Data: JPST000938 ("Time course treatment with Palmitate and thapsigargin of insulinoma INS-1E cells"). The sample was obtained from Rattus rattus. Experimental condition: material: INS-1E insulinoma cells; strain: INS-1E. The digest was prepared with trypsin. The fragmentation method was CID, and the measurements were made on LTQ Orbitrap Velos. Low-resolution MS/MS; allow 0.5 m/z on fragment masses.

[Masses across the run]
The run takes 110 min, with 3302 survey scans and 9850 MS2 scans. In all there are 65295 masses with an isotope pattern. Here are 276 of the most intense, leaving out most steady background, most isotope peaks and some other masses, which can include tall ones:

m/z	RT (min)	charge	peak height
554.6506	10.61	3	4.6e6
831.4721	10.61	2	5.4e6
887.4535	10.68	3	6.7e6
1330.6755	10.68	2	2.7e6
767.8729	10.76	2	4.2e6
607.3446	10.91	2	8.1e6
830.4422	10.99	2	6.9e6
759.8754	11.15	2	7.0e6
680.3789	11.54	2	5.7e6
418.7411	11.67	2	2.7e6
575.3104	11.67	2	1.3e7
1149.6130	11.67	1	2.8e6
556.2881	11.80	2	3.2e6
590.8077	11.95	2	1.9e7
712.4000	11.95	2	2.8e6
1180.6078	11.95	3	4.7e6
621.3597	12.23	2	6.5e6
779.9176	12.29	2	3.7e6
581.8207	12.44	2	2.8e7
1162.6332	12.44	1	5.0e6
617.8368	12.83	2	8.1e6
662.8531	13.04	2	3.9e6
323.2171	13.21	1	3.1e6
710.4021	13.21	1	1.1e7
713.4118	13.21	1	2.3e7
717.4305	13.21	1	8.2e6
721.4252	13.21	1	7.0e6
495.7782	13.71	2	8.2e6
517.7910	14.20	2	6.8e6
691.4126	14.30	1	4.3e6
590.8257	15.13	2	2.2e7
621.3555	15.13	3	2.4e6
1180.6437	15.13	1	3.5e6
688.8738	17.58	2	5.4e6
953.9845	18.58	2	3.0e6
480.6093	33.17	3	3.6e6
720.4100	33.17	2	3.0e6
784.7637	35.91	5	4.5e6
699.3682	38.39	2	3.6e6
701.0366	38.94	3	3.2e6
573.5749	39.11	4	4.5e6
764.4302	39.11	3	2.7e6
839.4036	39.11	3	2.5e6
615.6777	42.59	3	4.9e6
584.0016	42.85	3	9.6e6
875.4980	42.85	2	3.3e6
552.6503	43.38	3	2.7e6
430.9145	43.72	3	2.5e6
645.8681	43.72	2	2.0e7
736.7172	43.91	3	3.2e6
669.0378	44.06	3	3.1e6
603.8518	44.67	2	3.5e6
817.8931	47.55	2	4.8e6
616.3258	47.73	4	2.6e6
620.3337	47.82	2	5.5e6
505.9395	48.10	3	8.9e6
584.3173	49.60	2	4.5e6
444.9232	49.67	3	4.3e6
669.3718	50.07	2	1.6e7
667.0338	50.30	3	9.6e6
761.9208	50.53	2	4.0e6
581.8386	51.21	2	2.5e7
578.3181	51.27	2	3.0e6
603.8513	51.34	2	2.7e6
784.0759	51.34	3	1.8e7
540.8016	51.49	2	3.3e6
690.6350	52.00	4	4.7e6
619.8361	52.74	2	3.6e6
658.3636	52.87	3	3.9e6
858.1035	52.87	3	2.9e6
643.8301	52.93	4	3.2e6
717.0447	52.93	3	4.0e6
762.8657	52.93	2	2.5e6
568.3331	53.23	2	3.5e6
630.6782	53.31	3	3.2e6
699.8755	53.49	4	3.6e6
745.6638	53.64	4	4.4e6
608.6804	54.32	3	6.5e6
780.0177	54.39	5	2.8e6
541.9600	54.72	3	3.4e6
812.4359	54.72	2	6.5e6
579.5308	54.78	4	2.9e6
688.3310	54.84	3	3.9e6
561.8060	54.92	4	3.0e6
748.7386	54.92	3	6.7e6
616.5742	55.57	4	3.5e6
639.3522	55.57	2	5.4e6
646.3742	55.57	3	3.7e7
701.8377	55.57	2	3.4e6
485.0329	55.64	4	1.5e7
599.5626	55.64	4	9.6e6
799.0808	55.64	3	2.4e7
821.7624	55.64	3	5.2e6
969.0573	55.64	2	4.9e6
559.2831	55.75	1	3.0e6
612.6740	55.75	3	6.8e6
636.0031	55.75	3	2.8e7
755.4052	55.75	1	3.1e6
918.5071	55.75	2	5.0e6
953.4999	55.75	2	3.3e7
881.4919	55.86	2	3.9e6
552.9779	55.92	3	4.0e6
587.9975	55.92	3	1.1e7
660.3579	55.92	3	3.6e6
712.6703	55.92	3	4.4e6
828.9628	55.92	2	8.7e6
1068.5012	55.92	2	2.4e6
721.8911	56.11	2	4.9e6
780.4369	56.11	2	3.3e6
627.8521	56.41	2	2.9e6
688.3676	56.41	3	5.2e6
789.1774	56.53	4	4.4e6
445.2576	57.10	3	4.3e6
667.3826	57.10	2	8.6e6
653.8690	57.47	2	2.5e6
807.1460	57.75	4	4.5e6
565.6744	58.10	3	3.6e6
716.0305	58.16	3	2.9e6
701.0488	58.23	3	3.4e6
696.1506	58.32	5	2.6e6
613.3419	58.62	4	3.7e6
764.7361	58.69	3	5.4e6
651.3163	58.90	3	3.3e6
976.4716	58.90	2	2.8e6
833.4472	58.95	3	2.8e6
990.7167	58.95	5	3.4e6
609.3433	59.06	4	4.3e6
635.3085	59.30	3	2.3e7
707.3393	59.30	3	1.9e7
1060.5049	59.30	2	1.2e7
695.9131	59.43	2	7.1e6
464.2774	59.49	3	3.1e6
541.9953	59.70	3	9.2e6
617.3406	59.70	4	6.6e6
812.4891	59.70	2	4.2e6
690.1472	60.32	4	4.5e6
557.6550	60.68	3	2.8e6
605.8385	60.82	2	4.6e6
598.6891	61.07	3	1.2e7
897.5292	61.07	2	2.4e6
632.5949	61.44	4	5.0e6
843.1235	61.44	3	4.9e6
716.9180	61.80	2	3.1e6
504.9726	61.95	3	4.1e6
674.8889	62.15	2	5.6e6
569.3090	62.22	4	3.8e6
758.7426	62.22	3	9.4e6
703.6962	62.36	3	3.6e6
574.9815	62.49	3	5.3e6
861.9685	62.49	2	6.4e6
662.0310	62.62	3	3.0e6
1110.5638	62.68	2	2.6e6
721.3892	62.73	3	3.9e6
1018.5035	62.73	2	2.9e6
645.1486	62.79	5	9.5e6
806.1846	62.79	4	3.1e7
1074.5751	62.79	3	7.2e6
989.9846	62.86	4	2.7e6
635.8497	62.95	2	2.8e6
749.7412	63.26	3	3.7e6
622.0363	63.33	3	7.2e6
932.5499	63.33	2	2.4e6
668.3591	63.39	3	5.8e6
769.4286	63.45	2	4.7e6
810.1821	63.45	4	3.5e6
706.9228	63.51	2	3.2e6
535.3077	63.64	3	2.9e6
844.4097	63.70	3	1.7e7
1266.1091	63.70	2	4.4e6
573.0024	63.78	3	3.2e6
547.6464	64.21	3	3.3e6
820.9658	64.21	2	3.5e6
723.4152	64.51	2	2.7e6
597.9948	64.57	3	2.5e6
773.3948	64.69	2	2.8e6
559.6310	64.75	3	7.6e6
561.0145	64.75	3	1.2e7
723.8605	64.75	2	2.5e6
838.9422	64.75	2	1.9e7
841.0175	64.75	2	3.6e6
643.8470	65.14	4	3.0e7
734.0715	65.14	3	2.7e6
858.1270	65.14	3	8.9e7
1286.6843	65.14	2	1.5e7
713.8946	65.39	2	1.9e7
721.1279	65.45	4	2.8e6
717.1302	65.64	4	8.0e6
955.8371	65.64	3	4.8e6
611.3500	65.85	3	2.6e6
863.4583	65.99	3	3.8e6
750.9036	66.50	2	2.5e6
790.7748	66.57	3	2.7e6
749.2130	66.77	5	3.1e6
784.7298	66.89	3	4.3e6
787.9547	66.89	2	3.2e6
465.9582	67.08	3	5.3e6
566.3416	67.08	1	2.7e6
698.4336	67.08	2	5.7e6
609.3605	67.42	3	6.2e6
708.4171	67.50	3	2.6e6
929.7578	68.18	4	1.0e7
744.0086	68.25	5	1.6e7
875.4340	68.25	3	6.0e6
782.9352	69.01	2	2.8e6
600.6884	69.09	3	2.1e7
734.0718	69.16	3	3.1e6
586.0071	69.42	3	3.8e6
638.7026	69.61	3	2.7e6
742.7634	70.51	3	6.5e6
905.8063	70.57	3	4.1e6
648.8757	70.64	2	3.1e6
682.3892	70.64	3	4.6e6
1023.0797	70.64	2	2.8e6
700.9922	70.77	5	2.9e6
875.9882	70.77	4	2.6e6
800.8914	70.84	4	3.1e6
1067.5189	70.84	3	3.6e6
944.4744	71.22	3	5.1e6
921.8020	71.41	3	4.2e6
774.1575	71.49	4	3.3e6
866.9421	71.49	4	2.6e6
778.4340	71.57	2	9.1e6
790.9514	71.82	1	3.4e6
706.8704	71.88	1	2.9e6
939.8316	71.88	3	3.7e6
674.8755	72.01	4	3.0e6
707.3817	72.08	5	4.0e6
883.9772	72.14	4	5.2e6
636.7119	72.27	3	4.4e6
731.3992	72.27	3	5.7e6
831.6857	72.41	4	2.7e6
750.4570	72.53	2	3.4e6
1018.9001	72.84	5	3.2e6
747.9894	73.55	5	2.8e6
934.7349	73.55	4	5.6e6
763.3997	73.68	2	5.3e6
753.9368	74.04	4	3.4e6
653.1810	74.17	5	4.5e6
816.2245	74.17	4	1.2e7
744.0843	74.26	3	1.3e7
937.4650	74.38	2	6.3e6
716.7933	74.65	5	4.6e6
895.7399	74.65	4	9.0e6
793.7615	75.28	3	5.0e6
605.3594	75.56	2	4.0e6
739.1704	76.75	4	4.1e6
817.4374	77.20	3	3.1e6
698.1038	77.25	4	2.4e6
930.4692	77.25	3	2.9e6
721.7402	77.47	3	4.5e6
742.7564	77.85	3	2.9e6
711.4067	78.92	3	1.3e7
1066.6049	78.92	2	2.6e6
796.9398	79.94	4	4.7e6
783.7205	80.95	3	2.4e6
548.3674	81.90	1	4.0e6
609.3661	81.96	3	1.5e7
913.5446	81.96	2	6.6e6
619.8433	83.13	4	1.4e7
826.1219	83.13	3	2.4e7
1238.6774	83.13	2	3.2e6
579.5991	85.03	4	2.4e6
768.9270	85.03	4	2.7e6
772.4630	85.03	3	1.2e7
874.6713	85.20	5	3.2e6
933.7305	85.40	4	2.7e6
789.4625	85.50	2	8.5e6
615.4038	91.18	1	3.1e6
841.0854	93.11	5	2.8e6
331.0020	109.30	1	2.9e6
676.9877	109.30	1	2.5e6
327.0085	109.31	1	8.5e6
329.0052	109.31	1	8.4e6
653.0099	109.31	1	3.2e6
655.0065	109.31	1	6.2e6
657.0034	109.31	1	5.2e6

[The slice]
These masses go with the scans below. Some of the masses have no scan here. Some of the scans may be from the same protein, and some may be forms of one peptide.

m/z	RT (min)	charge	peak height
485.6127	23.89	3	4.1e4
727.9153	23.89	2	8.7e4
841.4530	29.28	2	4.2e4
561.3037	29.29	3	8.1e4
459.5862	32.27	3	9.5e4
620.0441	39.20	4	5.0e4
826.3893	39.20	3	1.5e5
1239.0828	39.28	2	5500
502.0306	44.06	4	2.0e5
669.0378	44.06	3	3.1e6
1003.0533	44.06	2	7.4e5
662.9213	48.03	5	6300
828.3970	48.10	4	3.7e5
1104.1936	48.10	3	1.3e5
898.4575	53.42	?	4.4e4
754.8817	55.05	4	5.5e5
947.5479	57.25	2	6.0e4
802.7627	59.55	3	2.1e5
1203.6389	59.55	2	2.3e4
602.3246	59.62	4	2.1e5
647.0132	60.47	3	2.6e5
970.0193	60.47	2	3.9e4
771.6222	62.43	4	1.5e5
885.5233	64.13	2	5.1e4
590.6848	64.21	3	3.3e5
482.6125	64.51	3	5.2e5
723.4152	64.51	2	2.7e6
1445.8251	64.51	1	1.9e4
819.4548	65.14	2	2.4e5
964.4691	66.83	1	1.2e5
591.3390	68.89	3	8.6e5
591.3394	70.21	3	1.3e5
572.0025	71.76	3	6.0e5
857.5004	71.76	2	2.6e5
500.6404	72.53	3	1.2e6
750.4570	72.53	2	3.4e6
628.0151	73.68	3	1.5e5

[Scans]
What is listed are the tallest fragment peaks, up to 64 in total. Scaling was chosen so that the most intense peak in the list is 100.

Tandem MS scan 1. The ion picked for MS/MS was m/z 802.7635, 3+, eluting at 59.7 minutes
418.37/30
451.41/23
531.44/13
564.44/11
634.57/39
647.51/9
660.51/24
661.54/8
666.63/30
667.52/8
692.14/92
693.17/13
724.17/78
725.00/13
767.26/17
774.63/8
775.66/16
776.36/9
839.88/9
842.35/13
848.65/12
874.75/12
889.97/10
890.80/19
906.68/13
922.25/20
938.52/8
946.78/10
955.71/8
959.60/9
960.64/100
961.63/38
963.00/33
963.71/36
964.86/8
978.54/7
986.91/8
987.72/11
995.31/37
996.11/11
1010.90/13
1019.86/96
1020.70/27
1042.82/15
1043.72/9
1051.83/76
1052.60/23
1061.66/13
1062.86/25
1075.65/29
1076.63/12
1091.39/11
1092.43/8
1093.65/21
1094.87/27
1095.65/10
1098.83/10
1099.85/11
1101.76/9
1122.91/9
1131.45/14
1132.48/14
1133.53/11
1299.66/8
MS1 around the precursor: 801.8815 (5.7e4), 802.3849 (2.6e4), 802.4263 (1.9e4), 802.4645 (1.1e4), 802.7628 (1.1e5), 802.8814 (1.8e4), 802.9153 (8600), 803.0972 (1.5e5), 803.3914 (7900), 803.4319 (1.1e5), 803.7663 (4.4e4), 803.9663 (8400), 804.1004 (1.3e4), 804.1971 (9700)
Proposed peptide: [iTRAQ8plex]-LLENADDREATYM[Oxidation]LK[iTRAQ8plex] [secure, 99%]
From: Ephexin-1 (Ngef, Q5BKC9, Rattus norvegicus)
Peak annotations:
y1: 451.41
y2: 564.44
y8^2+: 666.63
y9^2+: 724.17
y13^2+: 938.52
y14^2+: 995.31
b1: 418.37
b2: 531.44
b3: 660.51
b4: 774.63
b6: 960.64
b7: 1075.65
b11^2+: 767.26
b12^2+: 848.65
b13^2+: 922.25
b14^2+: 978.54
b3 iso1: 661.54
b6 iso1: 961.63
b7 iso1: 1076.63

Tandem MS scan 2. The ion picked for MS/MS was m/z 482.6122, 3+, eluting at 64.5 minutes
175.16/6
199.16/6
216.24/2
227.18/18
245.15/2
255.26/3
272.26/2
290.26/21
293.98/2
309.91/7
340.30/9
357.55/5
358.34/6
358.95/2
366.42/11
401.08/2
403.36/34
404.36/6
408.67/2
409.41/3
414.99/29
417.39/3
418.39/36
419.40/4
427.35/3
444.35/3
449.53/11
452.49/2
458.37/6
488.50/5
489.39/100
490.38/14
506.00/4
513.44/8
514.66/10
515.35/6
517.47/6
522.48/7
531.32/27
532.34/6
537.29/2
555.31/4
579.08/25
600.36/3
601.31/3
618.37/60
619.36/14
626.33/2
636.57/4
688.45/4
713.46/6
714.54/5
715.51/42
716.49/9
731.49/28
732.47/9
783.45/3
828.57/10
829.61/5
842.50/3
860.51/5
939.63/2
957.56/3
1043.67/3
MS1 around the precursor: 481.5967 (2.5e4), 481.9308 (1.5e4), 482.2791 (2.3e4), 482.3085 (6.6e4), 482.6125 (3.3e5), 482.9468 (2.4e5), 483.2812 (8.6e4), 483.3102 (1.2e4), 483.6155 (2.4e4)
Proposed peptide: [iTRAQ8plex]-LAPELSQLDR [secure, 99%]
From: Activating signal cointegrator 1 complex subunit 2 (Ascc2, A0A8I6ANY1, Rattus norvegicus)
Peak annotations:
y1: 175.16
y2: 290.26
y3: 403.36
y4: 531.32
y5: 618.37
y5^2+: 309.91
y6: 731.49
y6^2+: 366.42
y7: 860.51
y8: 957.56
y9^2+: 514.66
b1: 418.39
b2: 489.39
b4: 715.51
b5: 828.57
b5^2+: 414.99
b6^2+: 458.37
b7: 1043.67
b7^2+: 522.48
b8^2+: 579.08
b9^2+: 636.57
y2-H2O: 272.26
y5-H2O: 600.36
y6-H2O: 713.46
y7-H2O: 842.50
b6-H2O^2+: 449.53
y3 iso1: 404.36
b1 iso1: 419.40
b2 iso1: 490.38
y4 iso1: 532.34
y5 iso1: 619.36
b4 iso1: 716.49
y6 iso1: 732.47
b5 iso1: 829.61

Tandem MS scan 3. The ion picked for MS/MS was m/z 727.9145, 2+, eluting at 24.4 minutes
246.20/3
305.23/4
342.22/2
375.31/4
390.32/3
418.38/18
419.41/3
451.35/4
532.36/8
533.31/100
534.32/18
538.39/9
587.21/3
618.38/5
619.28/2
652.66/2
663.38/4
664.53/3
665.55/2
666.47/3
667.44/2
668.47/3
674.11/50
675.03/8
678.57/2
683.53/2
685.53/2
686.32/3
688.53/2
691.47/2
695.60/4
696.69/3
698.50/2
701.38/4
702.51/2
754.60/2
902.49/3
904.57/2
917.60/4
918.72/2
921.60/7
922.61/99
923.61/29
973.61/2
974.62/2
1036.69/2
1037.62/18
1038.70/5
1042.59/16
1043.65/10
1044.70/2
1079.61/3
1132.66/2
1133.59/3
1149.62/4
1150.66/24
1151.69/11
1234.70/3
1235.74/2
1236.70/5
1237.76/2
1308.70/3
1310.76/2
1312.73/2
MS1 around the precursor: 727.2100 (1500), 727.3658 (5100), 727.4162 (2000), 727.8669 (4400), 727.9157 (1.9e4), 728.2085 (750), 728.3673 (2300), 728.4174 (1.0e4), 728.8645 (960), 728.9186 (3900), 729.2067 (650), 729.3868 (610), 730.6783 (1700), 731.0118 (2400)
Proposed peptide: [iTRAQ8plex]-IDPASESK[iTRAQ8plex] [secure, 98%]
From: protein-ribulosamine 3-kinase (Fn3krp, F7F739, Rattus norvegicus)
Peak annotations:
y1: 451.35
y2: 538.39
y3: 667.44
y4: 754.60
y6: 922.61
y7: 1037.62
b1: 418.38
b2: 533.31
b4: 701.38
b6: 917.60
y6-H2O: 904.57
b4-H2O: 683.53
a1: 390.32
b1 iso1: 419.41
b2 iso1: 534.32
b4 iso1: 702.51
b6 iso1: 918.72
y6 iso1: 923.61
y7 iso1: 1038.70

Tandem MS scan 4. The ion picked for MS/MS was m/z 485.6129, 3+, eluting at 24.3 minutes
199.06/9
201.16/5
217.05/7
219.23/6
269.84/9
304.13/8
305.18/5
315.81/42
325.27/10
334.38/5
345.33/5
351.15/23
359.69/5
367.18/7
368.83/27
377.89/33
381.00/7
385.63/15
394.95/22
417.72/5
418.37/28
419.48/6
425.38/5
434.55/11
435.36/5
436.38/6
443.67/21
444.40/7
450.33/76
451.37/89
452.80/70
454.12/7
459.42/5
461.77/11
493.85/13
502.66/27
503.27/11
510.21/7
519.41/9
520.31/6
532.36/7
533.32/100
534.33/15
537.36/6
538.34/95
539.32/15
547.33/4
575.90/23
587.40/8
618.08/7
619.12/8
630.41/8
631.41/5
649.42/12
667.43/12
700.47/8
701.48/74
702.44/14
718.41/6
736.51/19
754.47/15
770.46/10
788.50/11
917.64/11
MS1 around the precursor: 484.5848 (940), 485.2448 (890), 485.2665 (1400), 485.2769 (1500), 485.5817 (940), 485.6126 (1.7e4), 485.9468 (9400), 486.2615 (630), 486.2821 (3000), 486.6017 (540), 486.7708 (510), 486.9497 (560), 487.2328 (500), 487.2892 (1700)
The same neutral mass as scan 3, in a different charge state and at about the same time. The peaks in common include that scan's b1, b2, b4, b6, y1, y2, y3 and y4.
Proposed peptide: [iTRAQ8plex]-IDPASESK[iTRAQ8plex] [secure, 99%]
From: protein-ribulosamine 3-kinase (Fn3krp, F7F739, Rattus norvegicus)
Peak annotations:
y1: 451.37
y2: 538.34
y2^2+: 269.84
y3: 667.43
y3^2+: 334.38
y4: 754.47
y4^2+: 377.89
y6^2+: 461.77
y7^2+: 519.41
b1: 418.37
b2: 533.32
b3: 630.41
b3^2+: 315.81
b4: 701.48
b4^2+: 351.15
b5: 788.50
b5^2+: 394.95
b6: 917.64
b6^2+: 459.42
b7^2+: 502.66
y3-H2O: 649.42
y4-H2O^2+: 368.83
y6-H2O^2+: 452.80
b5-H2O: 770.46
b6-H2O^2+: 450.33
b7-H2O^2+: 493.85
b1 iso1: 419.48
b2 iso1: 534.33
y2 iso1: 539.32
b4 iso1: 702.44

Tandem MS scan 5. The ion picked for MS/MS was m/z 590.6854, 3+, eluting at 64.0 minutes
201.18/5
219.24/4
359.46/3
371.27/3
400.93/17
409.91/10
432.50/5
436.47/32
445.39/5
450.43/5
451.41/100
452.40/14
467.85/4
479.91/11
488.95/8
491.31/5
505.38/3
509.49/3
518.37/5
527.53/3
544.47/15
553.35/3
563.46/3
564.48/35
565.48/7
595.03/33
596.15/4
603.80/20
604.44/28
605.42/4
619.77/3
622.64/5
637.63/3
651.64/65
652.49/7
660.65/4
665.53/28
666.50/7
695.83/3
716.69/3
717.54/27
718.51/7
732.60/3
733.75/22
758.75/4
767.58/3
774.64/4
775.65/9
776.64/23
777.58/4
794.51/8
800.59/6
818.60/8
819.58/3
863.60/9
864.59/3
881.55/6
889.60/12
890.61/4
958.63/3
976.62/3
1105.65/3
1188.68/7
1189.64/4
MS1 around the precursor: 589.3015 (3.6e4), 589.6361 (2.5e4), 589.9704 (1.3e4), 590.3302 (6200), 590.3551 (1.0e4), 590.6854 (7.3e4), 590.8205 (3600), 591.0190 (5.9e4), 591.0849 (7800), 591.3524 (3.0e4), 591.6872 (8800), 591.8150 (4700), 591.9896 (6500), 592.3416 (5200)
Proposed peptide: [iTRAQ8plex]-DALITASETLK[iTRAQ8plex] [secure, 99%]
From: Structural maintenance of chromosomes protein (Smc4, A0A8I5ZMN6, Rattus norvegicus)
Peak annotations:
y1: 451.41
y2: 564.48
y3: 665.53
y4: 794.51
y5: 881.55
y7^2+: 527.53
b2: 491.31
b3: 604.44
b4: 717.54
b5: 818.60
b5^2+: 409.91
b6: 889.60
b6^2+: 445.39
b7: 976.62
b7^2+: 488.95
b8: 1105.65
b8^2+: 553.35
b9^2+: 603.80
y4-H2O: 776.64
y5-H2O: 863.60
b5-H2O: 800.59
b5-H2O^2+: 400.93
b6-H2O^2+: 436.47
b7-H2O: 958.63
b7-H2O^2+: 479.91
b8-H2O^2+: 544.47
b9-H2O: 1188.68
b9-H2O^2+: 595.03
b10-H2O^2+: 651.64
y1 iso1: 452.40
y2 iso1: 565.48
b3 iso1: 605.42
y3 iso1: 666.50
b4 iso1: 718.51
b5 iso1: 819.58
b6 iso1: 890.61
b9-H2O iso1: 1189.64

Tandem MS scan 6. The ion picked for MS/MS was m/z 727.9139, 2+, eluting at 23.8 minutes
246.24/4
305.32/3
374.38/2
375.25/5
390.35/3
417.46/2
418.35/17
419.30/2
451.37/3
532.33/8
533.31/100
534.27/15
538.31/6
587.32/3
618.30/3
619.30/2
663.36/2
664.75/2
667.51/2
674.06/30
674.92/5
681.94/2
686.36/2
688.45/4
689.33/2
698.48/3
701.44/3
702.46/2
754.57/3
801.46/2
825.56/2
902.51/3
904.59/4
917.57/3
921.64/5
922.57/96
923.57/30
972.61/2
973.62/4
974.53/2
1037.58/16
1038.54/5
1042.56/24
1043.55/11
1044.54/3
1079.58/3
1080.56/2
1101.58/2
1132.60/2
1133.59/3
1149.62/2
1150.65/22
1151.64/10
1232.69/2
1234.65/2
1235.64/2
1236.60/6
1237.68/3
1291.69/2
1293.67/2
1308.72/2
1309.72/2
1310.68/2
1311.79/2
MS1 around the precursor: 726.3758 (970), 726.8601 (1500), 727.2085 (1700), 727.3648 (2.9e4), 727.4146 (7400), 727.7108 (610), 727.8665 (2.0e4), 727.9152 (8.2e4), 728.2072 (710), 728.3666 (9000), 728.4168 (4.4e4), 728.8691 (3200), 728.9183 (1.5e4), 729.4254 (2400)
The same precursor as scan 3. Shared peaks include scan 3's b4, b6, y1, y2, y3, y4, y6 and y7.
Proposed peptide: [iTRAQ8plex]-IDPASESK[iTRAQ8plex] [probable, 90%]
From: protein-ribulosamine 3-kinase (Fn3krp, F7F739, Rattus norvegicus)
Peak annotations:
y1: 451.37
y2: 538.31
y3: 667.51
y4: 754.57
y6: 922.57
y7: 1037.58
b1: 418.35
b2: 533.31
b4: 701.44
b6: 917.57
y6-H2O: 904.59
a1: 390.35
b1 iso1: 419.30
b2 iso1: 534.27
y6 iso1: 923.57
y7 iso1: 1038.54

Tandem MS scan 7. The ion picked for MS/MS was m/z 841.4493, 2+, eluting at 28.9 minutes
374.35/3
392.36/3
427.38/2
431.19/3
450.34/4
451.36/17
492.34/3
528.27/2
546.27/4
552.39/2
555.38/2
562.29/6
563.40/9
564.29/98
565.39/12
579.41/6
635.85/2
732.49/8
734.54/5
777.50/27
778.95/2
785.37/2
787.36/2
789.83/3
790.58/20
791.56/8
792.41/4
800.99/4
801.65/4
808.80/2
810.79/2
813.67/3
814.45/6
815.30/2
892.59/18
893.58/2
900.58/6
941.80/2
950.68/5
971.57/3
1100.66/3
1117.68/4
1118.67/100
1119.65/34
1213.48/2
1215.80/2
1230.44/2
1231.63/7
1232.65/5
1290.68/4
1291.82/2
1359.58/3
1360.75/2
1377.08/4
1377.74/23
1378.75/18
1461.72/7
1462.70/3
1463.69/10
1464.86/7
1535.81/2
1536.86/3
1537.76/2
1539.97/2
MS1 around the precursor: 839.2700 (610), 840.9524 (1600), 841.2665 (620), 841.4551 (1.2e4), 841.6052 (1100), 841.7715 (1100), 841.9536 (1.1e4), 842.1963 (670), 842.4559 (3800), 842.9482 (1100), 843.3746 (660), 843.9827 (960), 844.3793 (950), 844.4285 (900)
Proposed peptide: [iTRAQ8plex]-SGDPAC[Carbamidomethyl]PEIK[iTRAQ8plex] [probable, 90%]
From: Rap1 GTPase-activating protein (Rap1gap, A0A8I5ZN32, Rattus norvegicus)
Peak annotations:
y1: 451.36
y4: 790.58
y5: 950.68
y7: 1118.67
y9: 1290.68
b1: 392.36
b5: 732.49
b6: 892.59
b9: 1231.63
y8-H2O: 1215.80
b2-H2O: 431.19
b3-H2O: 546.27
b7-H2O: 971.57
b3 or y2: 564.29
y4 iso1: 791.56
b6 iso1: 893.58
y7 iso1: 1119.65
b9 iso1: 1232.65
y9 iso1: 1291.82

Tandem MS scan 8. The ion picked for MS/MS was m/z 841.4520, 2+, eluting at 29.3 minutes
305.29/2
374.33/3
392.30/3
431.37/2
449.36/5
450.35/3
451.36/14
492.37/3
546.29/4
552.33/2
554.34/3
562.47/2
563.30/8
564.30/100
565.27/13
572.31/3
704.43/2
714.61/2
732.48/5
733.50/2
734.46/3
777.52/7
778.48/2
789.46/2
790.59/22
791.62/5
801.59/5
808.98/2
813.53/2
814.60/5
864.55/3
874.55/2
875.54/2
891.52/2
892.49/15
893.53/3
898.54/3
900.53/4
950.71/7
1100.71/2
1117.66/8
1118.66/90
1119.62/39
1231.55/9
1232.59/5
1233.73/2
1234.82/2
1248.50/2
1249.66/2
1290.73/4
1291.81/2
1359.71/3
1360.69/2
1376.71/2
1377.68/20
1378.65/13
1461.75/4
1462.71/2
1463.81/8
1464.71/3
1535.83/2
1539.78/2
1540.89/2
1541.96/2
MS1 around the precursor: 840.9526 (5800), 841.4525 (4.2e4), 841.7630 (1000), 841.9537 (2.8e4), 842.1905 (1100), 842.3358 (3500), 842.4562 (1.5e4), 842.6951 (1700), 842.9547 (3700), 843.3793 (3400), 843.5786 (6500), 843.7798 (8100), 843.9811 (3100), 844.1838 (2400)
Same precursor as scan 7 and at about the same time. Recurring here: that scan's b5, b6, b9, y1, y4, y5, y7 and y9.
Proposed peptide: [iTRAQ8plex]-SGDPAC[Carbamidomethyl]PEIK[iTRAQ8plex] [secure, 99%]
From: Rap1 GTPase-activating protein (Rap1gap, A0A8I5ZN32, Rattus norvegicus)
Peak annotations:
y1: 451.36
y4: 790.59
y5: 950.71
y7: 1118.66
y9: 1290.73
b1: 392.30
b2: 449.36
b3: 564.30
b5: 732.48
b6: 892.49
b9: 1231.55
b3-H2O: 546.29
a6: 864.55
b3 iso1: 565.27
b5 iso1: 733.50
y4 iso1: 791.62
b6 iso1: 893.53
y7 iso1: 1119.62
b9 iso1: 1232.59
y9 iso1: 1291.81

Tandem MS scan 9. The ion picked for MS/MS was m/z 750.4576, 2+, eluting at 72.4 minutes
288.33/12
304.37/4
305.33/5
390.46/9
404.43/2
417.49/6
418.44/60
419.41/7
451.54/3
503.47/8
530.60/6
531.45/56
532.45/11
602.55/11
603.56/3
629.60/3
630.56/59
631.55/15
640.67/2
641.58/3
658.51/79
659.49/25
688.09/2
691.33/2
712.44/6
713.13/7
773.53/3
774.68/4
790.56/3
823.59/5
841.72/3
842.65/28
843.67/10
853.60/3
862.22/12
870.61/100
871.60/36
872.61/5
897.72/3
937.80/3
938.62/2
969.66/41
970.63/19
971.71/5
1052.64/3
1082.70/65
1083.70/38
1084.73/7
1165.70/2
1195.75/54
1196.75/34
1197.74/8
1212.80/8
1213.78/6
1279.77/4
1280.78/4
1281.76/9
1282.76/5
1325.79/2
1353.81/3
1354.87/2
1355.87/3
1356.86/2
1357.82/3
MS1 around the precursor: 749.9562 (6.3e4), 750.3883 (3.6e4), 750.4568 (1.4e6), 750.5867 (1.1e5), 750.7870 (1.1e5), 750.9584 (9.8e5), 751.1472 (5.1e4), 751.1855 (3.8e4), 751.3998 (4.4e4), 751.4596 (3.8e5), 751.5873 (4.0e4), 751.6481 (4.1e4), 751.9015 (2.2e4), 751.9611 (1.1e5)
Proposed peptide: [iTRAQ8plex]-LLVPDIQEIR [probable, 95%]
From: Kinesin-like protein KIF1A (Kif1a, F1M4A4, Rattus norvegicus)
Peak annotations:
y2: 288.33
y3: 417.49
y5: 658.51
y6: 773.53
y7: 870.61
y8: 969.66
y9: 1082.70
b1: 418.44
b2: 531.45
b3: 630.56
b5: 842.65
b8: 1212.80
b9: 1325.79
y7-NH3: 853.60
b6-H2O: 937.80
b8-NH3: 1195.75
a1: 390.46
a2: 503.47
a3: 602.55
b1 iso1: 419.41
b2 iso1: 532.45
b3 iso1: 631.55
y5 iso1: 659.49
b5 iso1: 843.67
y7 iso1: 871.60
y8 iso1: 970.63
b8-NH3 iso1: 1196.75
b8 iso1: 1213.78

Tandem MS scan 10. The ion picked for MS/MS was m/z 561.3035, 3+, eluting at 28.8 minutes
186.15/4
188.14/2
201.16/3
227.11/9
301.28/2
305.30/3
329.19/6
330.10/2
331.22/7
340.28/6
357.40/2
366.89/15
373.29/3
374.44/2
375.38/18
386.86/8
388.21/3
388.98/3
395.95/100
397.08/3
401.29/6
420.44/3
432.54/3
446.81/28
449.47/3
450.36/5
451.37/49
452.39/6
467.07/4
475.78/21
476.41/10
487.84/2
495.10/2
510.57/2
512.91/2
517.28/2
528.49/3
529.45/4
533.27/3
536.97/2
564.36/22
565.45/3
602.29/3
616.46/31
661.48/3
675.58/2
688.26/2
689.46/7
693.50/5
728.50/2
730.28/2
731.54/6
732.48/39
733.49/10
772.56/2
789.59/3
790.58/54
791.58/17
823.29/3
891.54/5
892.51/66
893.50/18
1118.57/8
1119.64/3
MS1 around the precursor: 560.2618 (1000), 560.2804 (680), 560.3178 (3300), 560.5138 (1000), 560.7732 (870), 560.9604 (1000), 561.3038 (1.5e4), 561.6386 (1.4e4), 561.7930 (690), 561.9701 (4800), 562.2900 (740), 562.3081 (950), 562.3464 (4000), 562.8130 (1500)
The same neutral mass as scan 8, at another charge. Shared peaks include that scan's b2, b5, b6, y1 and y4.
Proposed peptide: [iTRAQ8plex]-SGDPAC[Carbamidomethyl]PEIK[iTRAQ8plex] [secure, 99%]
From: Rap1 GTPase-activating protein (Rap1gap, A0A8I5ZN32, Rattus norvegicus)
Peak annotations:
y1: 451.37
y3: 693.50
y4: 790.58
y4^2+: 395.95
y5^2+: 475.78
b2: 449.47
b4: 661.48
b5: 732.48
b5^2+: 366.89
b6: 892.51
b6^2+: 446.81
b8: 1118.57
b9^2+: 616.46
y4-H2O: 772.56
b3 or y2: 564.36
y1 iso1: 452.39
b5 iso1: 733.49
y4 iso1: 791.58
b6 iso1: 893.50
b8 iso1: 1119.64

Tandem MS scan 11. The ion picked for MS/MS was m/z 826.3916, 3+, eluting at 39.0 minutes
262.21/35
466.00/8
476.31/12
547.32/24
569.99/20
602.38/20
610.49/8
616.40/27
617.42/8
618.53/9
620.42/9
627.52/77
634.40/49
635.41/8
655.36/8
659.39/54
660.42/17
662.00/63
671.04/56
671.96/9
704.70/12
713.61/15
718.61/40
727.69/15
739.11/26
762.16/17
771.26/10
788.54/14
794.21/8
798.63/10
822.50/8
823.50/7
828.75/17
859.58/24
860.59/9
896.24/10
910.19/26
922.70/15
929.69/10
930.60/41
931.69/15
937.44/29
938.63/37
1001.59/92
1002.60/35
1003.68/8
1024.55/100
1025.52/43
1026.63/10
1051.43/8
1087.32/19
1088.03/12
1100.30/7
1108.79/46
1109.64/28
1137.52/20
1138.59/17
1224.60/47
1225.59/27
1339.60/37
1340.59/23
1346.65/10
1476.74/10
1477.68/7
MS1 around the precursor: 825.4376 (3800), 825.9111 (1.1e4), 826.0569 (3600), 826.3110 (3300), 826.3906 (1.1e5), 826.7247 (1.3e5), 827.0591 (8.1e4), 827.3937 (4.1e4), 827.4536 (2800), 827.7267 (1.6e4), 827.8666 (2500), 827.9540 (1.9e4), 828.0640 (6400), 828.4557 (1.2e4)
Proposed peptide: [iTRAQ8plex]-GNASPGAAAHDSISDYGPQDSR [secure, 99%]
From: Transcription factor 20 (Tcf20, A0A8I5YBI4, Rattus norvegicus)
Peak annotations:
y2: 262.21
y5: 602.38
y6: 659.39
y7: 822.50
y8: 937.44
y9: 1024.55
y10: 1137.52
y11: 1224.60
y12: 1339.60
y13: 1476.74
y13^2+: 739.11
y18^2+: 922.70
b2: 476.31
b3: 547.32
b4: 634.40
b6: 788.54
b7: 859.58
b8: 930.60
b8^2+: 466.00
b10^2+: 569.99
b11^2+: 627.52
b12^2+: 671.04
b13^2+: 727.69
b14^2+: 771.26
b15^2+: 828.75
b16^2+: 910.19
b17^2+: 938.63
b19^2+: 1051.43
b20^2+: 1108.79
b4-H2O: 616.40
b11-H2O^2+: 618.53
b13-H2O^2+: 718.61
b14-H2O^2+: 762.16
b17-H2O^2+: 929.69
b9 or y20^2+: 1001.59
b4 iso1: 635.41
y6 iso1: 660.42
b7 iso1: 860.59
b8 iso1: 931.69
y9 iso1: 1025.52
y11 iso1: 1225.59
y12 iso1: 1340.59
y13 iso1: 1477.68

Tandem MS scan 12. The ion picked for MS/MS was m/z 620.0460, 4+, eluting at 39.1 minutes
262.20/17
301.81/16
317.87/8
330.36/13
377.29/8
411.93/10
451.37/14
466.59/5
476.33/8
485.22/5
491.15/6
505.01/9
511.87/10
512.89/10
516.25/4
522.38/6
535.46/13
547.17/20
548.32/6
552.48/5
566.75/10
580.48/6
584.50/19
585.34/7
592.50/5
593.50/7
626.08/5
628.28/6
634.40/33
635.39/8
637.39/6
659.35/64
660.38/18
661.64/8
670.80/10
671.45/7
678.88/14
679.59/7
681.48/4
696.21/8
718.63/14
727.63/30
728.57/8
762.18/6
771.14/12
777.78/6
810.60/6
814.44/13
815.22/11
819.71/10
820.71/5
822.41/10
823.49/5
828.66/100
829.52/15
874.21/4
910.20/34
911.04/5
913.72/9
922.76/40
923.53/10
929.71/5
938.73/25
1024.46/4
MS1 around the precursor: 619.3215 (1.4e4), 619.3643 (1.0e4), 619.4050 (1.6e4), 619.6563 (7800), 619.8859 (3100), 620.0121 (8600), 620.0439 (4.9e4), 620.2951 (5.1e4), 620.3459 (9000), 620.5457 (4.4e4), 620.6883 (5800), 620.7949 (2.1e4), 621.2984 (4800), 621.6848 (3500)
Same neutral mass as scan 11, at another charge and at about the same time. Recurring here: that scan's b15^2+, b16^2+, b17^2+, y2, y6, y7, y9 and y18^2+.
Proposed peptide: [iTRAQ8plex]-GNASPGAAAHDSISDYGPQDSR [secure, 99%]
From: Transcription factor 20 (Tcf20, A0A8I5YBI4, Rattus norvegicus)
Peak annotations:
y2: 262.20
y3: 377.29
y5^2+: 301.81
y6: 659.35
y6^2+: 330.36
y7: 822.41
y7^2+: 411.93
y9: 1024.46
y17^2+: 874.21
y18^2+: 922.76
b2: 476.33
b3: 547.17
b4: 634.40
b13^2+: 727.63
b14^2+: 771.14
b15^2+: 828.66
b16^2+: 910.20
b17^2+: 938.73
b13-H2O^2+: 718.63
b3 iso1: 548.32
b4 iso1: 635.39
y6 iso1: 660.38
y7 iso1: 823.49

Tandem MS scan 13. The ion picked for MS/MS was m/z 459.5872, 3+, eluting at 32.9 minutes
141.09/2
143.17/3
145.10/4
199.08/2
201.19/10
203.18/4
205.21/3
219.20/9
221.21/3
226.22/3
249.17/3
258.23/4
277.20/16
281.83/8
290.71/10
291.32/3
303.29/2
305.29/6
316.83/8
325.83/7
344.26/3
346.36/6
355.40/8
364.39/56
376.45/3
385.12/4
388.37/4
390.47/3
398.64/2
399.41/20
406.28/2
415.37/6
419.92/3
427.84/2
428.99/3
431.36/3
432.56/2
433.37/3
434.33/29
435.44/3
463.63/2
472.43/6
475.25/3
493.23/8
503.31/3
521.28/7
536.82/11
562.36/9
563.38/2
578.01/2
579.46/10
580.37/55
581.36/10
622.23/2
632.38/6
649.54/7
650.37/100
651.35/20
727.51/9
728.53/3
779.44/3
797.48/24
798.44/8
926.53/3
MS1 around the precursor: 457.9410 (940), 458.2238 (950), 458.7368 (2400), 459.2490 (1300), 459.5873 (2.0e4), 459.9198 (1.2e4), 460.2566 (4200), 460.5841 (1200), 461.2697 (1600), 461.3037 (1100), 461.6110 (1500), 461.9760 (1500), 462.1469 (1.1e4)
Proposed peptide: [iTRAQ8plex]-AM[Oxidation]GM[Oxidation]AQK[iTRAQ8plex] [secure, 98%]
From: Amine oxidase (Doxl1, F7FN84, Rattus norvegicus)
Peak annotations:
y1^2+: 226.22
y2: 579.46
y3: 650.37
y4: 797.48
y4^2+: 399.41
y5^2+: 427.84
b3: 580.37
b4: 727.51
b4^2+: 364.39
b6: 926.53
y1-H2O: 433.37
y1-NH3: 434.33
b4-H2O^2+: 355.40
b3-H2O or y2-NH3: 562.36
y1-NH3 iso1: 435.44
b3 iso1: 581.36
y3 iso1: 651.35
b4 iso1: 728.53

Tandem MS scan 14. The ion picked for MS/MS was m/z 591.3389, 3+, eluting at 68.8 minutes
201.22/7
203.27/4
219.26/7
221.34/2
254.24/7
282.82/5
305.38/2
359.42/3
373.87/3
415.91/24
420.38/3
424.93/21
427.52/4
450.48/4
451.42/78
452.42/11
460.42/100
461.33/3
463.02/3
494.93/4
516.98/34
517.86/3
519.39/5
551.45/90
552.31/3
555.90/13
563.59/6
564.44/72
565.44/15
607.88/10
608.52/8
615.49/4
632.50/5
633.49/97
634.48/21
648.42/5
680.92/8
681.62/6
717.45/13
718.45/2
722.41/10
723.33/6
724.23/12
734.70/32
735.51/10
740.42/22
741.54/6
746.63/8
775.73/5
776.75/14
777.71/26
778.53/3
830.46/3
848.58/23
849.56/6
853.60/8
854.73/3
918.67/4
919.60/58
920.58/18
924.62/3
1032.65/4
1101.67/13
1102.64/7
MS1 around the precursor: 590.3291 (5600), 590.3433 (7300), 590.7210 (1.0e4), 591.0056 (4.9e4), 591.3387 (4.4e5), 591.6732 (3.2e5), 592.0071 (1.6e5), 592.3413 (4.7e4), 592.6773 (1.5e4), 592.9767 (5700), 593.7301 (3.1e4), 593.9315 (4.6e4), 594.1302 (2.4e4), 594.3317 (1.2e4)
Proposed peptide: [iTRAQ8plex]-DSDLLALMTGK[iTRAQ8plex] [secure, 99%]
From: Sterol carrier protein 2 (Scp2, P11915, Rattus norvegicus)
Peak annotations:
y1: 451.42
y3^2+: 305.38
y4: 740.42
y5: 853.60
y5^2+: 427.52
y6: 924.62
y6^2+: 463.02
y7^2+: 519.39
y9^2+: 633.49
b1: 420.38
b5: 848.58
b5^2+: 424.93
b6: 919.60
b6^2+: 460.42
b7: 1032.65
b7^2+: 516.98
y4-H2O: 722.41
b4-H2O: 717.45
b5-H2O^2+: 415.91
y1 iso1: 452.42
b4-H2O iso1: 718.45
y4 iso1: 741.54
b5 iso1: 849.56
y5 iso1: 854.73
b6 iso1: 920.58

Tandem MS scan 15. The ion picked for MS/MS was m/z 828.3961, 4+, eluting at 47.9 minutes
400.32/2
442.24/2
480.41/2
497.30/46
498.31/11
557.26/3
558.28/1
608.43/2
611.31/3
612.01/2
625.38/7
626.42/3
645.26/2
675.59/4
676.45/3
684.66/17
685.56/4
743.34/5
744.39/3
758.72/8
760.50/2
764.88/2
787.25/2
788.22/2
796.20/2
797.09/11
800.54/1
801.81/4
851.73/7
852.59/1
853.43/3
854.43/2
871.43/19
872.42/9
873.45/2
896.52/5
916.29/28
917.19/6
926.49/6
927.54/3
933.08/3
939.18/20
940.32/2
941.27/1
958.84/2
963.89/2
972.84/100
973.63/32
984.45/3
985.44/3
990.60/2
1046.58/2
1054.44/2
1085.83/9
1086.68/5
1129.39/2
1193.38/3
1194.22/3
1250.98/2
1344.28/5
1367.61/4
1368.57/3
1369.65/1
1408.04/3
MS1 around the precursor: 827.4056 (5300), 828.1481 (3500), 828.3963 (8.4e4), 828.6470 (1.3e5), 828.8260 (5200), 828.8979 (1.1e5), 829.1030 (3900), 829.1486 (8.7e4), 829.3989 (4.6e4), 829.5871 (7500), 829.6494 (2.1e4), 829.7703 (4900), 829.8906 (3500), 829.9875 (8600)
Proposed peptide: [iTRAQ8plex]-AVQPHQQQM[Oxidation]FGEELPESQDGEQPGPAR [secure, 99%]
From: RNA polymerase II subunit A C-terminal domain phosphatase (Ctdp1, A0A0G2K0J7, Rattus norvegicus)
Peak annotations:
y4: 400.32
y5: 497.30
y6: 625.38
y9: 926.49
y13: 1367.61
y13^2+: 684.66
y23^3+: 871.43
b8^2+: 611.31
b10^2+: 758.72
b13^2+: 916.29
b14^2+: 972.84
b16^2+: 1085.83
b18^2+: 1193.38
y5 iso1: 498.31
y6 iso1: 626.42
y9 iso1: 927.54

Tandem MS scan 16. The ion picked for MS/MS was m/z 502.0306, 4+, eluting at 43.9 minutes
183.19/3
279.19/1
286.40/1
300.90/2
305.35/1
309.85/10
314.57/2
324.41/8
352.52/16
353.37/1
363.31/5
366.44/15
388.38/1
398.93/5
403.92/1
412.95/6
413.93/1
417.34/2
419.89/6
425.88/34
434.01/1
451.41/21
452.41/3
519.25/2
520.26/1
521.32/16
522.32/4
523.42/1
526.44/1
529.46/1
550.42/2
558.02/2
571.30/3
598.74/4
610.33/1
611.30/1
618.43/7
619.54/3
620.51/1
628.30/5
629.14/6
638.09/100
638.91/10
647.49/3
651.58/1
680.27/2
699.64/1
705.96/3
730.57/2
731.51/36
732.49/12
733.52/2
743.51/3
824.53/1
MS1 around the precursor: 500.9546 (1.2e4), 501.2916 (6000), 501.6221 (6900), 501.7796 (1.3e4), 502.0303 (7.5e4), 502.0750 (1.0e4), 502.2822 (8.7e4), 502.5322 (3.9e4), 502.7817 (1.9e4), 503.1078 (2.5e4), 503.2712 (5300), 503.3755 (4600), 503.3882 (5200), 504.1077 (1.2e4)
Proposed peptide: [iTRAQ8plex]-SEPIPETNEGPVK[iTRAQ8plex] [secure, 99%]
From: Protein disulfide-isomerase A3 (Pdia3, P11598, Rattus norvegicus)
Peak annotations:
y1: 451.41
y2: 550.42
y3: 647.49
y3^2+: 324.41
y9^2+: 638.09
b2: 521.32
b3: 618.43
b3^2+: 309.85
b4: 731.51
b4^2+: 366.44
y1 iso1: 452.41
b2 iso1: 522.32
b3 iso1: 619.54
b4 iso1: 732.49

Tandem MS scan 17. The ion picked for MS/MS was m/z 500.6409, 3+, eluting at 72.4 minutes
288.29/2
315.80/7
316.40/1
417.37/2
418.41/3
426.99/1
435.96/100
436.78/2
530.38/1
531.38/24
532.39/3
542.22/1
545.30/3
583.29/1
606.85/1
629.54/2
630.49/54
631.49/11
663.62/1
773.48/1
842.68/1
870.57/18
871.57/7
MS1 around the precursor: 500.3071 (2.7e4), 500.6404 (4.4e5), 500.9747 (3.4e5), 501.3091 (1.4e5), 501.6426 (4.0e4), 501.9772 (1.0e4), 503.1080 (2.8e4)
Same neutral mass as scan 9, at another charge and at about the same time. Recurring here: scan 9's b1, b2, b3, b5, y2, y3, y6 and y7.
Proposed peptide: [iTRAQ8plex]-LLVPDIQEIR [secure, 99%]
From: Kinesin-like protein KIF1A (Kif1a, F1M4A4, Rattus norvegicus)
Peak annotations:
y2: 288.29
y3: 417.37
y4: 545.30
y6: 773.48
y7: 870.57
y7^2+: 435.96
b1: 418.41
b2: 531.38
b3: 630.49
b3^2+: 315.80
b5: 842.68
b2 iso1: 532.39
b3 iso1: 631.49
y7 iso1: 871.57

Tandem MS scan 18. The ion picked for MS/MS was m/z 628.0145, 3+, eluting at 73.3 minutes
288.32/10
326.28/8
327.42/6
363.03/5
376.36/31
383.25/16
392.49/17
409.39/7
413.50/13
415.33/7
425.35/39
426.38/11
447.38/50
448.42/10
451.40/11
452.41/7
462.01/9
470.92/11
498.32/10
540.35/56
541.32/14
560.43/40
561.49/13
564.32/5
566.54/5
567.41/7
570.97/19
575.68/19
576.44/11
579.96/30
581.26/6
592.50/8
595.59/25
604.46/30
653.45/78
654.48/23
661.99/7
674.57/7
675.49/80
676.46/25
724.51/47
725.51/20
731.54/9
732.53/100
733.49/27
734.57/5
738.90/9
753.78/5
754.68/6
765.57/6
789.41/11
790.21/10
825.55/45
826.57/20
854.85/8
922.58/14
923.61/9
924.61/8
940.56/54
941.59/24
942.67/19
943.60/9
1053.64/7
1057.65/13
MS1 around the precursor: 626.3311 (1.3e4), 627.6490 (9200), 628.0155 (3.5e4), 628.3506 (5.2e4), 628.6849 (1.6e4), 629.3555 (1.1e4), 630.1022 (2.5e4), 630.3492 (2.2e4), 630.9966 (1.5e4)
Proposed peptide: [iTRAQ8plex]-AALDGPLDTALDHLR [secure, 99%]
From: Kinesin-like protein KIF1A (Kif1a, F1M4A4, Rattus norvegicus)
Peak annotations:
y2: 288.32
y3: 425.35
y4: 540.35
y5: 653.45
y6: 724.51
y6^2+: 363.03
y7: 825.55
y7^2+: 413.50
y8: 940.56
y8^2+: 470.92
y9: 1053.64
y11^2+: 604.46
y12^2+: 661.99
b1: 376.36
b2: 447.38
b3: 560.43
b4: 675.49
b5: 732.53
b6^2+: 415.33
b8: 1057.65
b9^2+: 579.96
y8-H2O: 922.58
y8-H2O^2+: 462.01
y11-H2O^2+: 595.59
b9-H2O^2+: 570.97
y3 iso1: 426.38
b2 iso1: 448.42
y4 iso1: 541.32
b3 iso1: 561.49
y5 iso1: 654.48
b4 iso1: 676.46
y6 iso1: 725.51
b5 iso1: 733.49
y7 iso1: 826.57
y8-H2O iso1: 923.61
y8 iso1: 941.59

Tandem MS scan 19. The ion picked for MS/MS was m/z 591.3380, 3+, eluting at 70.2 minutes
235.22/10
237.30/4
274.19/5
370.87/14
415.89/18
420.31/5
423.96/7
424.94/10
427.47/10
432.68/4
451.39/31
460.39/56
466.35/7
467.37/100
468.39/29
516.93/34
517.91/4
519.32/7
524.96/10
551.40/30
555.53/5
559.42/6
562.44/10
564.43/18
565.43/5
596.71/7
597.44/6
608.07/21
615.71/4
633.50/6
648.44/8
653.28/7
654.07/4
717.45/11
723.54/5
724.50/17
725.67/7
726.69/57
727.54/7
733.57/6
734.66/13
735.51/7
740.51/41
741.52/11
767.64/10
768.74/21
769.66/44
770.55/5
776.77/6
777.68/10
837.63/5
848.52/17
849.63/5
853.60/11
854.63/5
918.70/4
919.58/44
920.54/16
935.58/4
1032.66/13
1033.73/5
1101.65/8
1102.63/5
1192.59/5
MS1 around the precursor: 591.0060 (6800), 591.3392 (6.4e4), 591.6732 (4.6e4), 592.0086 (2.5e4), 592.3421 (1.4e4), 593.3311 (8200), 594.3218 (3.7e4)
Same precursor as scan 14. The peaks in common include that scan's b6^2+, b7, b7^2+, y1, y4, y5, y5^2+ and y7^2+.
Proposed peptide: [iTRAQ8plex]-DSDLLALMTGK[iTRAQ8plex] [secure, 99%]
From: Sterol carrier protein 2 (Scp2, P11915, Rattus norvegicus)
Peak annotations:
y1: 451.39
y4: 740.51
y4^2+: 370.87
y5: 853.60
y5^2+: 427.47
y7^2+: 519.32
b1: 420.31
b5: 848.52
b5^2+: 424.94
b6: 919.58
b6^2+: 460.39
b7: 1032.66
b7^2+: 516.93
y4-NH3: 723.54
b4-H2O: 717.45
b5-H2O^2+: 415.89
y4 iso1: 741.52
b5 iso1: 849.63
y5 iso1: 854.63
b6 iso1: 920.54
b7 iso1: 1033.73

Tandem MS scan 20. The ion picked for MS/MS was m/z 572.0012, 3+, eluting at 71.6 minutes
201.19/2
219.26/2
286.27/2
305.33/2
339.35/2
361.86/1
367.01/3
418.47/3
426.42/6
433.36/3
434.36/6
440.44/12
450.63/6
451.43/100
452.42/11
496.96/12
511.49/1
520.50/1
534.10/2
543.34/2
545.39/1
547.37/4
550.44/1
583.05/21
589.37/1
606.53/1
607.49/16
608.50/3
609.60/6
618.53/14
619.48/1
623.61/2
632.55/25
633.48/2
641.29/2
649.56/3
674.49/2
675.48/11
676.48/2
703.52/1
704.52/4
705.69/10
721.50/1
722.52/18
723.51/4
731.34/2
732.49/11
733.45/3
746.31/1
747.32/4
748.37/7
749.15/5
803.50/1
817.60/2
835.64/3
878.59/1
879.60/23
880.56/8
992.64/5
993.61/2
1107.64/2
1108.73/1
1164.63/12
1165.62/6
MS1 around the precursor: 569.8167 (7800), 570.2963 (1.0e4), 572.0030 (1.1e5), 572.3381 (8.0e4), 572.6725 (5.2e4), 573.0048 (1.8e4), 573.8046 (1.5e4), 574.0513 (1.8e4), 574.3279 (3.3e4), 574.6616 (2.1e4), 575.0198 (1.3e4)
Proposed peptide: [iTRAQ8plex]-ELQGFLDGVK[iTRAQ8plex] [secure, 99%]
From: Negative elongation factor complex member B (Nelfb, D4ACV0, Rattus norvegicus)
Peak annotations:
y1: 451.43
y3: 607.49
y4: 722.52
y5: 835.64
y5^2+: 418.47
b1: 434.36
b2: 547.37
b3: 675.48
b4: 732.49
b5: 879.60
b5^2+: 440.44
b6: 992.64
b6^2+: 496.96
b7: 1107.64
b8: 1164.63
b8^2+: 583.05
b9^2+: 632.55
y1-H2O: 433.36
y1 iso1: 452.42
y3 iso1: 608.50
b3 iso1: 676.48
y4 iso1: 723.51
b4 iso1: 733.45
b5 iso1: 880.56
b6 iso1: 993.61
b7 iso1: 1108.73
b8 iso1: 1165.62

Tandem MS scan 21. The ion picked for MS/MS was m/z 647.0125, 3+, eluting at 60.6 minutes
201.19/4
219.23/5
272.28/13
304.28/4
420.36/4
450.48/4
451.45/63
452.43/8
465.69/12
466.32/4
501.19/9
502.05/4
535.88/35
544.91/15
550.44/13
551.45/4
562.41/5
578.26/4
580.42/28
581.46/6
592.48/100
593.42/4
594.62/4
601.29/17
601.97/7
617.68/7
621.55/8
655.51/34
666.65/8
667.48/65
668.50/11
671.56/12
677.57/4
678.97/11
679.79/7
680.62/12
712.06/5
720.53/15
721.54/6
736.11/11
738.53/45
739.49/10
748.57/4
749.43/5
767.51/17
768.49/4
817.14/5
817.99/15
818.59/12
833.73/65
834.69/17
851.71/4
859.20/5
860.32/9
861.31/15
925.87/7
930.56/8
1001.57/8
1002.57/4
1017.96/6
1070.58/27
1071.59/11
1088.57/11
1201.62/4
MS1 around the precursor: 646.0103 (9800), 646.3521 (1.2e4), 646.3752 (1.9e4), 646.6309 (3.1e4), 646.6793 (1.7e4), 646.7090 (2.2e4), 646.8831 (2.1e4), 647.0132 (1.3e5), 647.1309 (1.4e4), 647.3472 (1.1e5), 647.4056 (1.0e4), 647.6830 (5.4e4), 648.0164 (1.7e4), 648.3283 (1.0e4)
Proposed peptide: [iTRAQ8plex]-DM[Oxidation]SLYASLASEK[iTRAQ8plex] [secure, 99%]
From: Microtubule-associated protein 1B (Map1b, P15205, Rattus norvegicus)
Peak annotations:
y1: 451.45
y2: 580.42
y3: 667.48
y4: 738.53
y5: 851.71
b1: 420.36
b4: 767.51
b5: 930.56
b6: 1001.57
b6^2+: 501.19
b7: 1088.57
b7^2+: 544.91
b8: 1201.62
b8^2+: 601.29
b10^2+: 680.62
y2-H2O: 562.41
y4-H2O: 720.53
b4-H2O: 749.43
b7-H2O: 1070.58
b7-H2O^2+: 535.88
b8-H2O^2+: 592.48
b10-H2O^2+: 671.56
b11-H2O^2+: 736.11
y1 iso1: 452.43
y2 iso1: 581.46
y3 iso1: 668.50
b4 iso1: 768.49
b6 iso1: 1002.57
b7-H2O iso1: 1071.59

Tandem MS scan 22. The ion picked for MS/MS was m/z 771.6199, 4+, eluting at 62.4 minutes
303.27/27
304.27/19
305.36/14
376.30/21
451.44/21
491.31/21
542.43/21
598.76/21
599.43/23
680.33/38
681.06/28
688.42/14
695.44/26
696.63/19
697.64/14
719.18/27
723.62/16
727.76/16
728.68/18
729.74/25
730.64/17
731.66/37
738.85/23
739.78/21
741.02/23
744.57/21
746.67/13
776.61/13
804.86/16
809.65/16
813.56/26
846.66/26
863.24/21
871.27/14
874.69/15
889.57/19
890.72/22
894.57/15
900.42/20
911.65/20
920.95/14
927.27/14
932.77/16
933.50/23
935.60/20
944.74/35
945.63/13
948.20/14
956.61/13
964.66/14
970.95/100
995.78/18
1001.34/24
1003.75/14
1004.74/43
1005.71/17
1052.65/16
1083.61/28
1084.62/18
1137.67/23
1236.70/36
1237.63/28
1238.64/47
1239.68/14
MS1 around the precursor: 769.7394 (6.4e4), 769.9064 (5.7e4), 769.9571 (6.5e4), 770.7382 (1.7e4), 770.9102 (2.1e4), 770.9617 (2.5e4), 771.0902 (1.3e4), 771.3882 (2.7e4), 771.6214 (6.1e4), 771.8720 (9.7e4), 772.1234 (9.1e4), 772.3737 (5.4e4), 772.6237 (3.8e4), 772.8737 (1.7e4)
Proposed peptide: unassigned

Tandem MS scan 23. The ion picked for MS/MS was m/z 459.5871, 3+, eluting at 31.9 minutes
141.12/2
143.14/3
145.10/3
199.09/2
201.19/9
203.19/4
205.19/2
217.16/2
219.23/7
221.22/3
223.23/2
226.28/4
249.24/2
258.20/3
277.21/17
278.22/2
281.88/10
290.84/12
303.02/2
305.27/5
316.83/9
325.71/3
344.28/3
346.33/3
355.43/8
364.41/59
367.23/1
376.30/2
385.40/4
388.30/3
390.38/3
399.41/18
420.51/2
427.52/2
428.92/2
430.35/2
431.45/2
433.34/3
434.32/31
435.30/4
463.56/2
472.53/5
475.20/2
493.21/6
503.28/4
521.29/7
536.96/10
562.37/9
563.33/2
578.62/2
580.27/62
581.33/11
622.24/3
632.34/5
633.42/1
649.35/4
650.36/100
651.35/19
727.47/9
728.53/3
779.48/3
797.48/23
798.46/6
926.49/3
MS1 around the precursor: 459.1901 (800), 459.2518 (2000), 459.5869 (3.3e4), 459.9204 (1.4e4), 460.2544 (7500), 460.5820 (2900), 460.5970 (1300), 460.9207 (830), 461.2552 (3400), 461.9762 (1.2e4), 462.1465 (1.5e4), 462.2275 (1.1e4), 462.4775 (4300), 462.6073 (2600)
The same precursor as scan 13. The peaks in common include that scan's b3, b4, b4^2+, b6, y1^2+, y3, y4 and y4^2+.
Proposed peptide: [iTRAQ8plex]-AM[Oxidation]GM[Oxidation]AQK[iTRAQ8plex] [probable, 95%]
From: Amine oxidase (Doxl1, F7FN84, Rattus norvegicus)
Peak annotations:
y1^2+: 226.28
y3: 650.36
y4: 797.48
y4^2+: 399.41
b3: 580.27
b4: 727.47
b4^2+: 364.41
b6: 926.49
y1-H2O: 433.34
y1-NH3: 434.32
b3-H2O or y2-NH3: 562.37
y1-NH3 iso1: 435.30
b3 iso1: 581.33
y3 iso1: 651.35
b4 iso1: 728.53

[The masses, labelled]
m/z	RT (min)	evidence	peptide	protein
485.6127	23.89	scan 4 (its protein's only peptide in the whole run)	[iTRAQ8plex]-IDPASESK[iTRAQ8plex]	Fn3krp (rests on one peptide)
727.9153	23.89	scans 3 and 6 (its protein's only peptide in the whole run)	[iTRAQ8plex]-IDPASESK[iTRAQ8plex]	Fn3krp (rests on one peptide)
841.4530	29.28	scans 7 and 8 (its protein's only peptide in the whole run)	[iTRAQ8plex]-SGDPAC[Carbamidomethyl]PEIK[iTRAQ8plex]	Rap1gap (rests on one peptide)
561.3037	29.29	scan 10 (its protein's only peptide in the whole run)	[iTRAQ8plex]-SGDPAC[Carbamidomethyl]PEIK[iTRAQ8plex]	Rap1gap (rests on one peptide)
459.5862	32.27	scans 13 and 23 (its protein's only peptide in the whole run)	[iTRAQ8plex]-AM[Oxidation]GM[Oxidation]AQK[iTRAQ8plex]	Doxl1 (rests on one peptide)
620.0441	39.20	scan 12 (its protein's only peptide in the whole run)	[iTRAQ8plex]-GNASPGAAAHDSISDYGPQDSR	Tcf20 (rests on one peptide)
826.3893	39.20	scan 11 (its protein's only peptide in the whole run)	[iTRAQ8plex]-GNASPGAAAHDSISDYGPQDSR	Tcf20 (rests on one peptide)
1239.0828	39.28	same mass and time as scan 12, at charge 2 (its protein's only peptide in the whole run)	[iTRAQ8plex]-GNASPGAAAHDSISDYGPQDSR	Tcf20 (rests on one peptide)
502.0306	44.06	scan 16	[iTRAQ8plex]-SEPIPETNEGPVK[iTRAQ8plex]	Pdia3
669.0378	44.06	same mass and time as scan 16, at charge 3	[iTRAQ8plex]-SEPIPETNEGPVK[iTRAQ8plex]	Pdia3
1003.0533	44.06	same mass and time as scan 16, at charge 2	[iTRAQ8plex]-SEPIPETNEGPVK[iTRAQ8plex]	Pdia3
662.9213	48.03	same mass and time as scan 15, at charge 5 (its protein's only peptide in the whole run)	[iTRAQ8plex]-AVQPHQQQM[Oxidation]FGEELPESQDGEQPGPAR	Ctdp1 (rests on one peptide)
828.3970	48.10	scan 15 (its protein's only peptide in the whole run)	[iTRAQ8plex]-AVQPHQQQM[Oxidation]FGEELPESQDGEQPGPAR	Ctdp1 (rests on one peptide)
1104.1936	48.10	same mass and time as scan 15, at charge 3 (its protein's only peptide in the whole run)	[iTRAQ8plex]-AVQPHQQQM[Oxidation]FGEELPESQDGEQPGPAR	Ctdp1 (rests on one peptide)
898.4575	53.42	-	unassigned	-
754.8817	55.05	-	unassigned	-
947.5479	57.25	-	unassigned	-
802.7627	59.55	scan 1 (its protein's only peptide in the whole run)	[iTRAQ8plex]-LLENADDREATYM[Oxidation]LK[iTRAQ8plex]	Ngef (rests on one peptide)
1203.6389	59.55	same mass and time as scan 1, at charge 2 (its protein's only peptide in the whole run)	[iTRAQ8plex]-LLENADDREATYM[Oxidation]LK[iTRAQ8plex]	Ngef (rests on one peptide)
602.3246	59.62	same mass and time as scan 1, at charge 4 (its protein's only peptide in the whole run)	[iTRAQ8plex]-LLENADDREATYM[Oxidation]LK[iTRAQ8plex]	Ngef (rests on one peptide)
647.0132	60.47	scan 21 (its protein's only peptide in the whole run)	[iTRAQ8plex]-DM[Oxidation]SLYASLASEK[iTRAQ8plex]	Map1b (rests on one peptide)
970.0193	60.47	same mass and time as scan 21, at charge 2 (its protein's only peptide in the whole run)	[iTRAQ8plex]-DM[Oxidation]SLYASLASEK[iTRAQ8plex]	Map1b (rests on one peptide)
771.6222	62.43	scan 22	unassigned	-
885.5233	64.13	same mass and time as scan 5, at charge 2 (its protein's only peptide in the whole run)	[iTRAQ8plex]-DALITASETLK[iTRAQ8plex]	Smc4 (rests on one peptide)
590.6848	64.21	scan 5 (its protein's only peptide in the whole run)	[iTRAQ8plex]-DALITASETLK[iTRAQ8plex]	Smc4 (rests on one peptide)
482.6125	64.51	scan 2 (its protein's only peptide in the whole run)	[iTRAQ8plex]-LAPELSQLDR	Ascc2 (rests on one peptide)
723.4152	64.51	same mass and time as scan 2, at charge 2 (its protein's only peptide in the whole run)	[iTRAQ8plex]-LAPELSQLDR	Ascc2 (rests on one peptide)
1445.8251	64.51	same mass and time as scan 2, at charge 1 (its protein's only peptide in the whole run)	[iTRAQ8plex]-LAPELSQLDR	Ascc2 (rests on one peptide)
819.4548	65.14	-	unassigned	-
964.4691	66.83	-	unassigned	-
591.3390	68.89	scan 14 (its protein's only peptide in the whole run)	[iTRAQ8plex]-DSDLLALMTGK[iTRAQ8plex]	Scp2 (rests on one peptide)
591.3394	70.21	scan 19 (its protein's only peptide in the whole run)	[iTRAQ8plex]-DSDLLALMTGK[iTRAQ8plex]	Scp2 (rests on one peptide)
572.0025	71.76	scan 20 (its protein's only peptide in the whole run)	[iTRAQ8plex]-ELQGFLDGVK[iTRAQ8plex]	Nelfb (rests on one peptide)
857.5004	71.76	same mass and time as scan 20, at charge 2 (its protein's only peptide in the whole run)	[iTRAQ8plex]-ELQGFLDGVK[iTRAQ8plex]	Nelfb (rests on one peptide)
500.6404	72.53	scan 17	[iTRAQ8plex]-LLVPDIQEIR	Kif1a
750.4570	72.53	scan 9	[iTRAQ8plex]-LLVPDIQEIR	Kif1a
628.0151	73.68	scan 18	[iTRAQ8plex]-AALDGPLDTALDHLR	Kif1a

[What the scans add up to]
- Scans 9, 17 and 18: 2 peptides of Kinesin-like protein KIF1A (Kif1a, F1M4A4, Rattus norvegicus). These scans cover residues 989-1003 and 1579-1588 of its 1707 residues.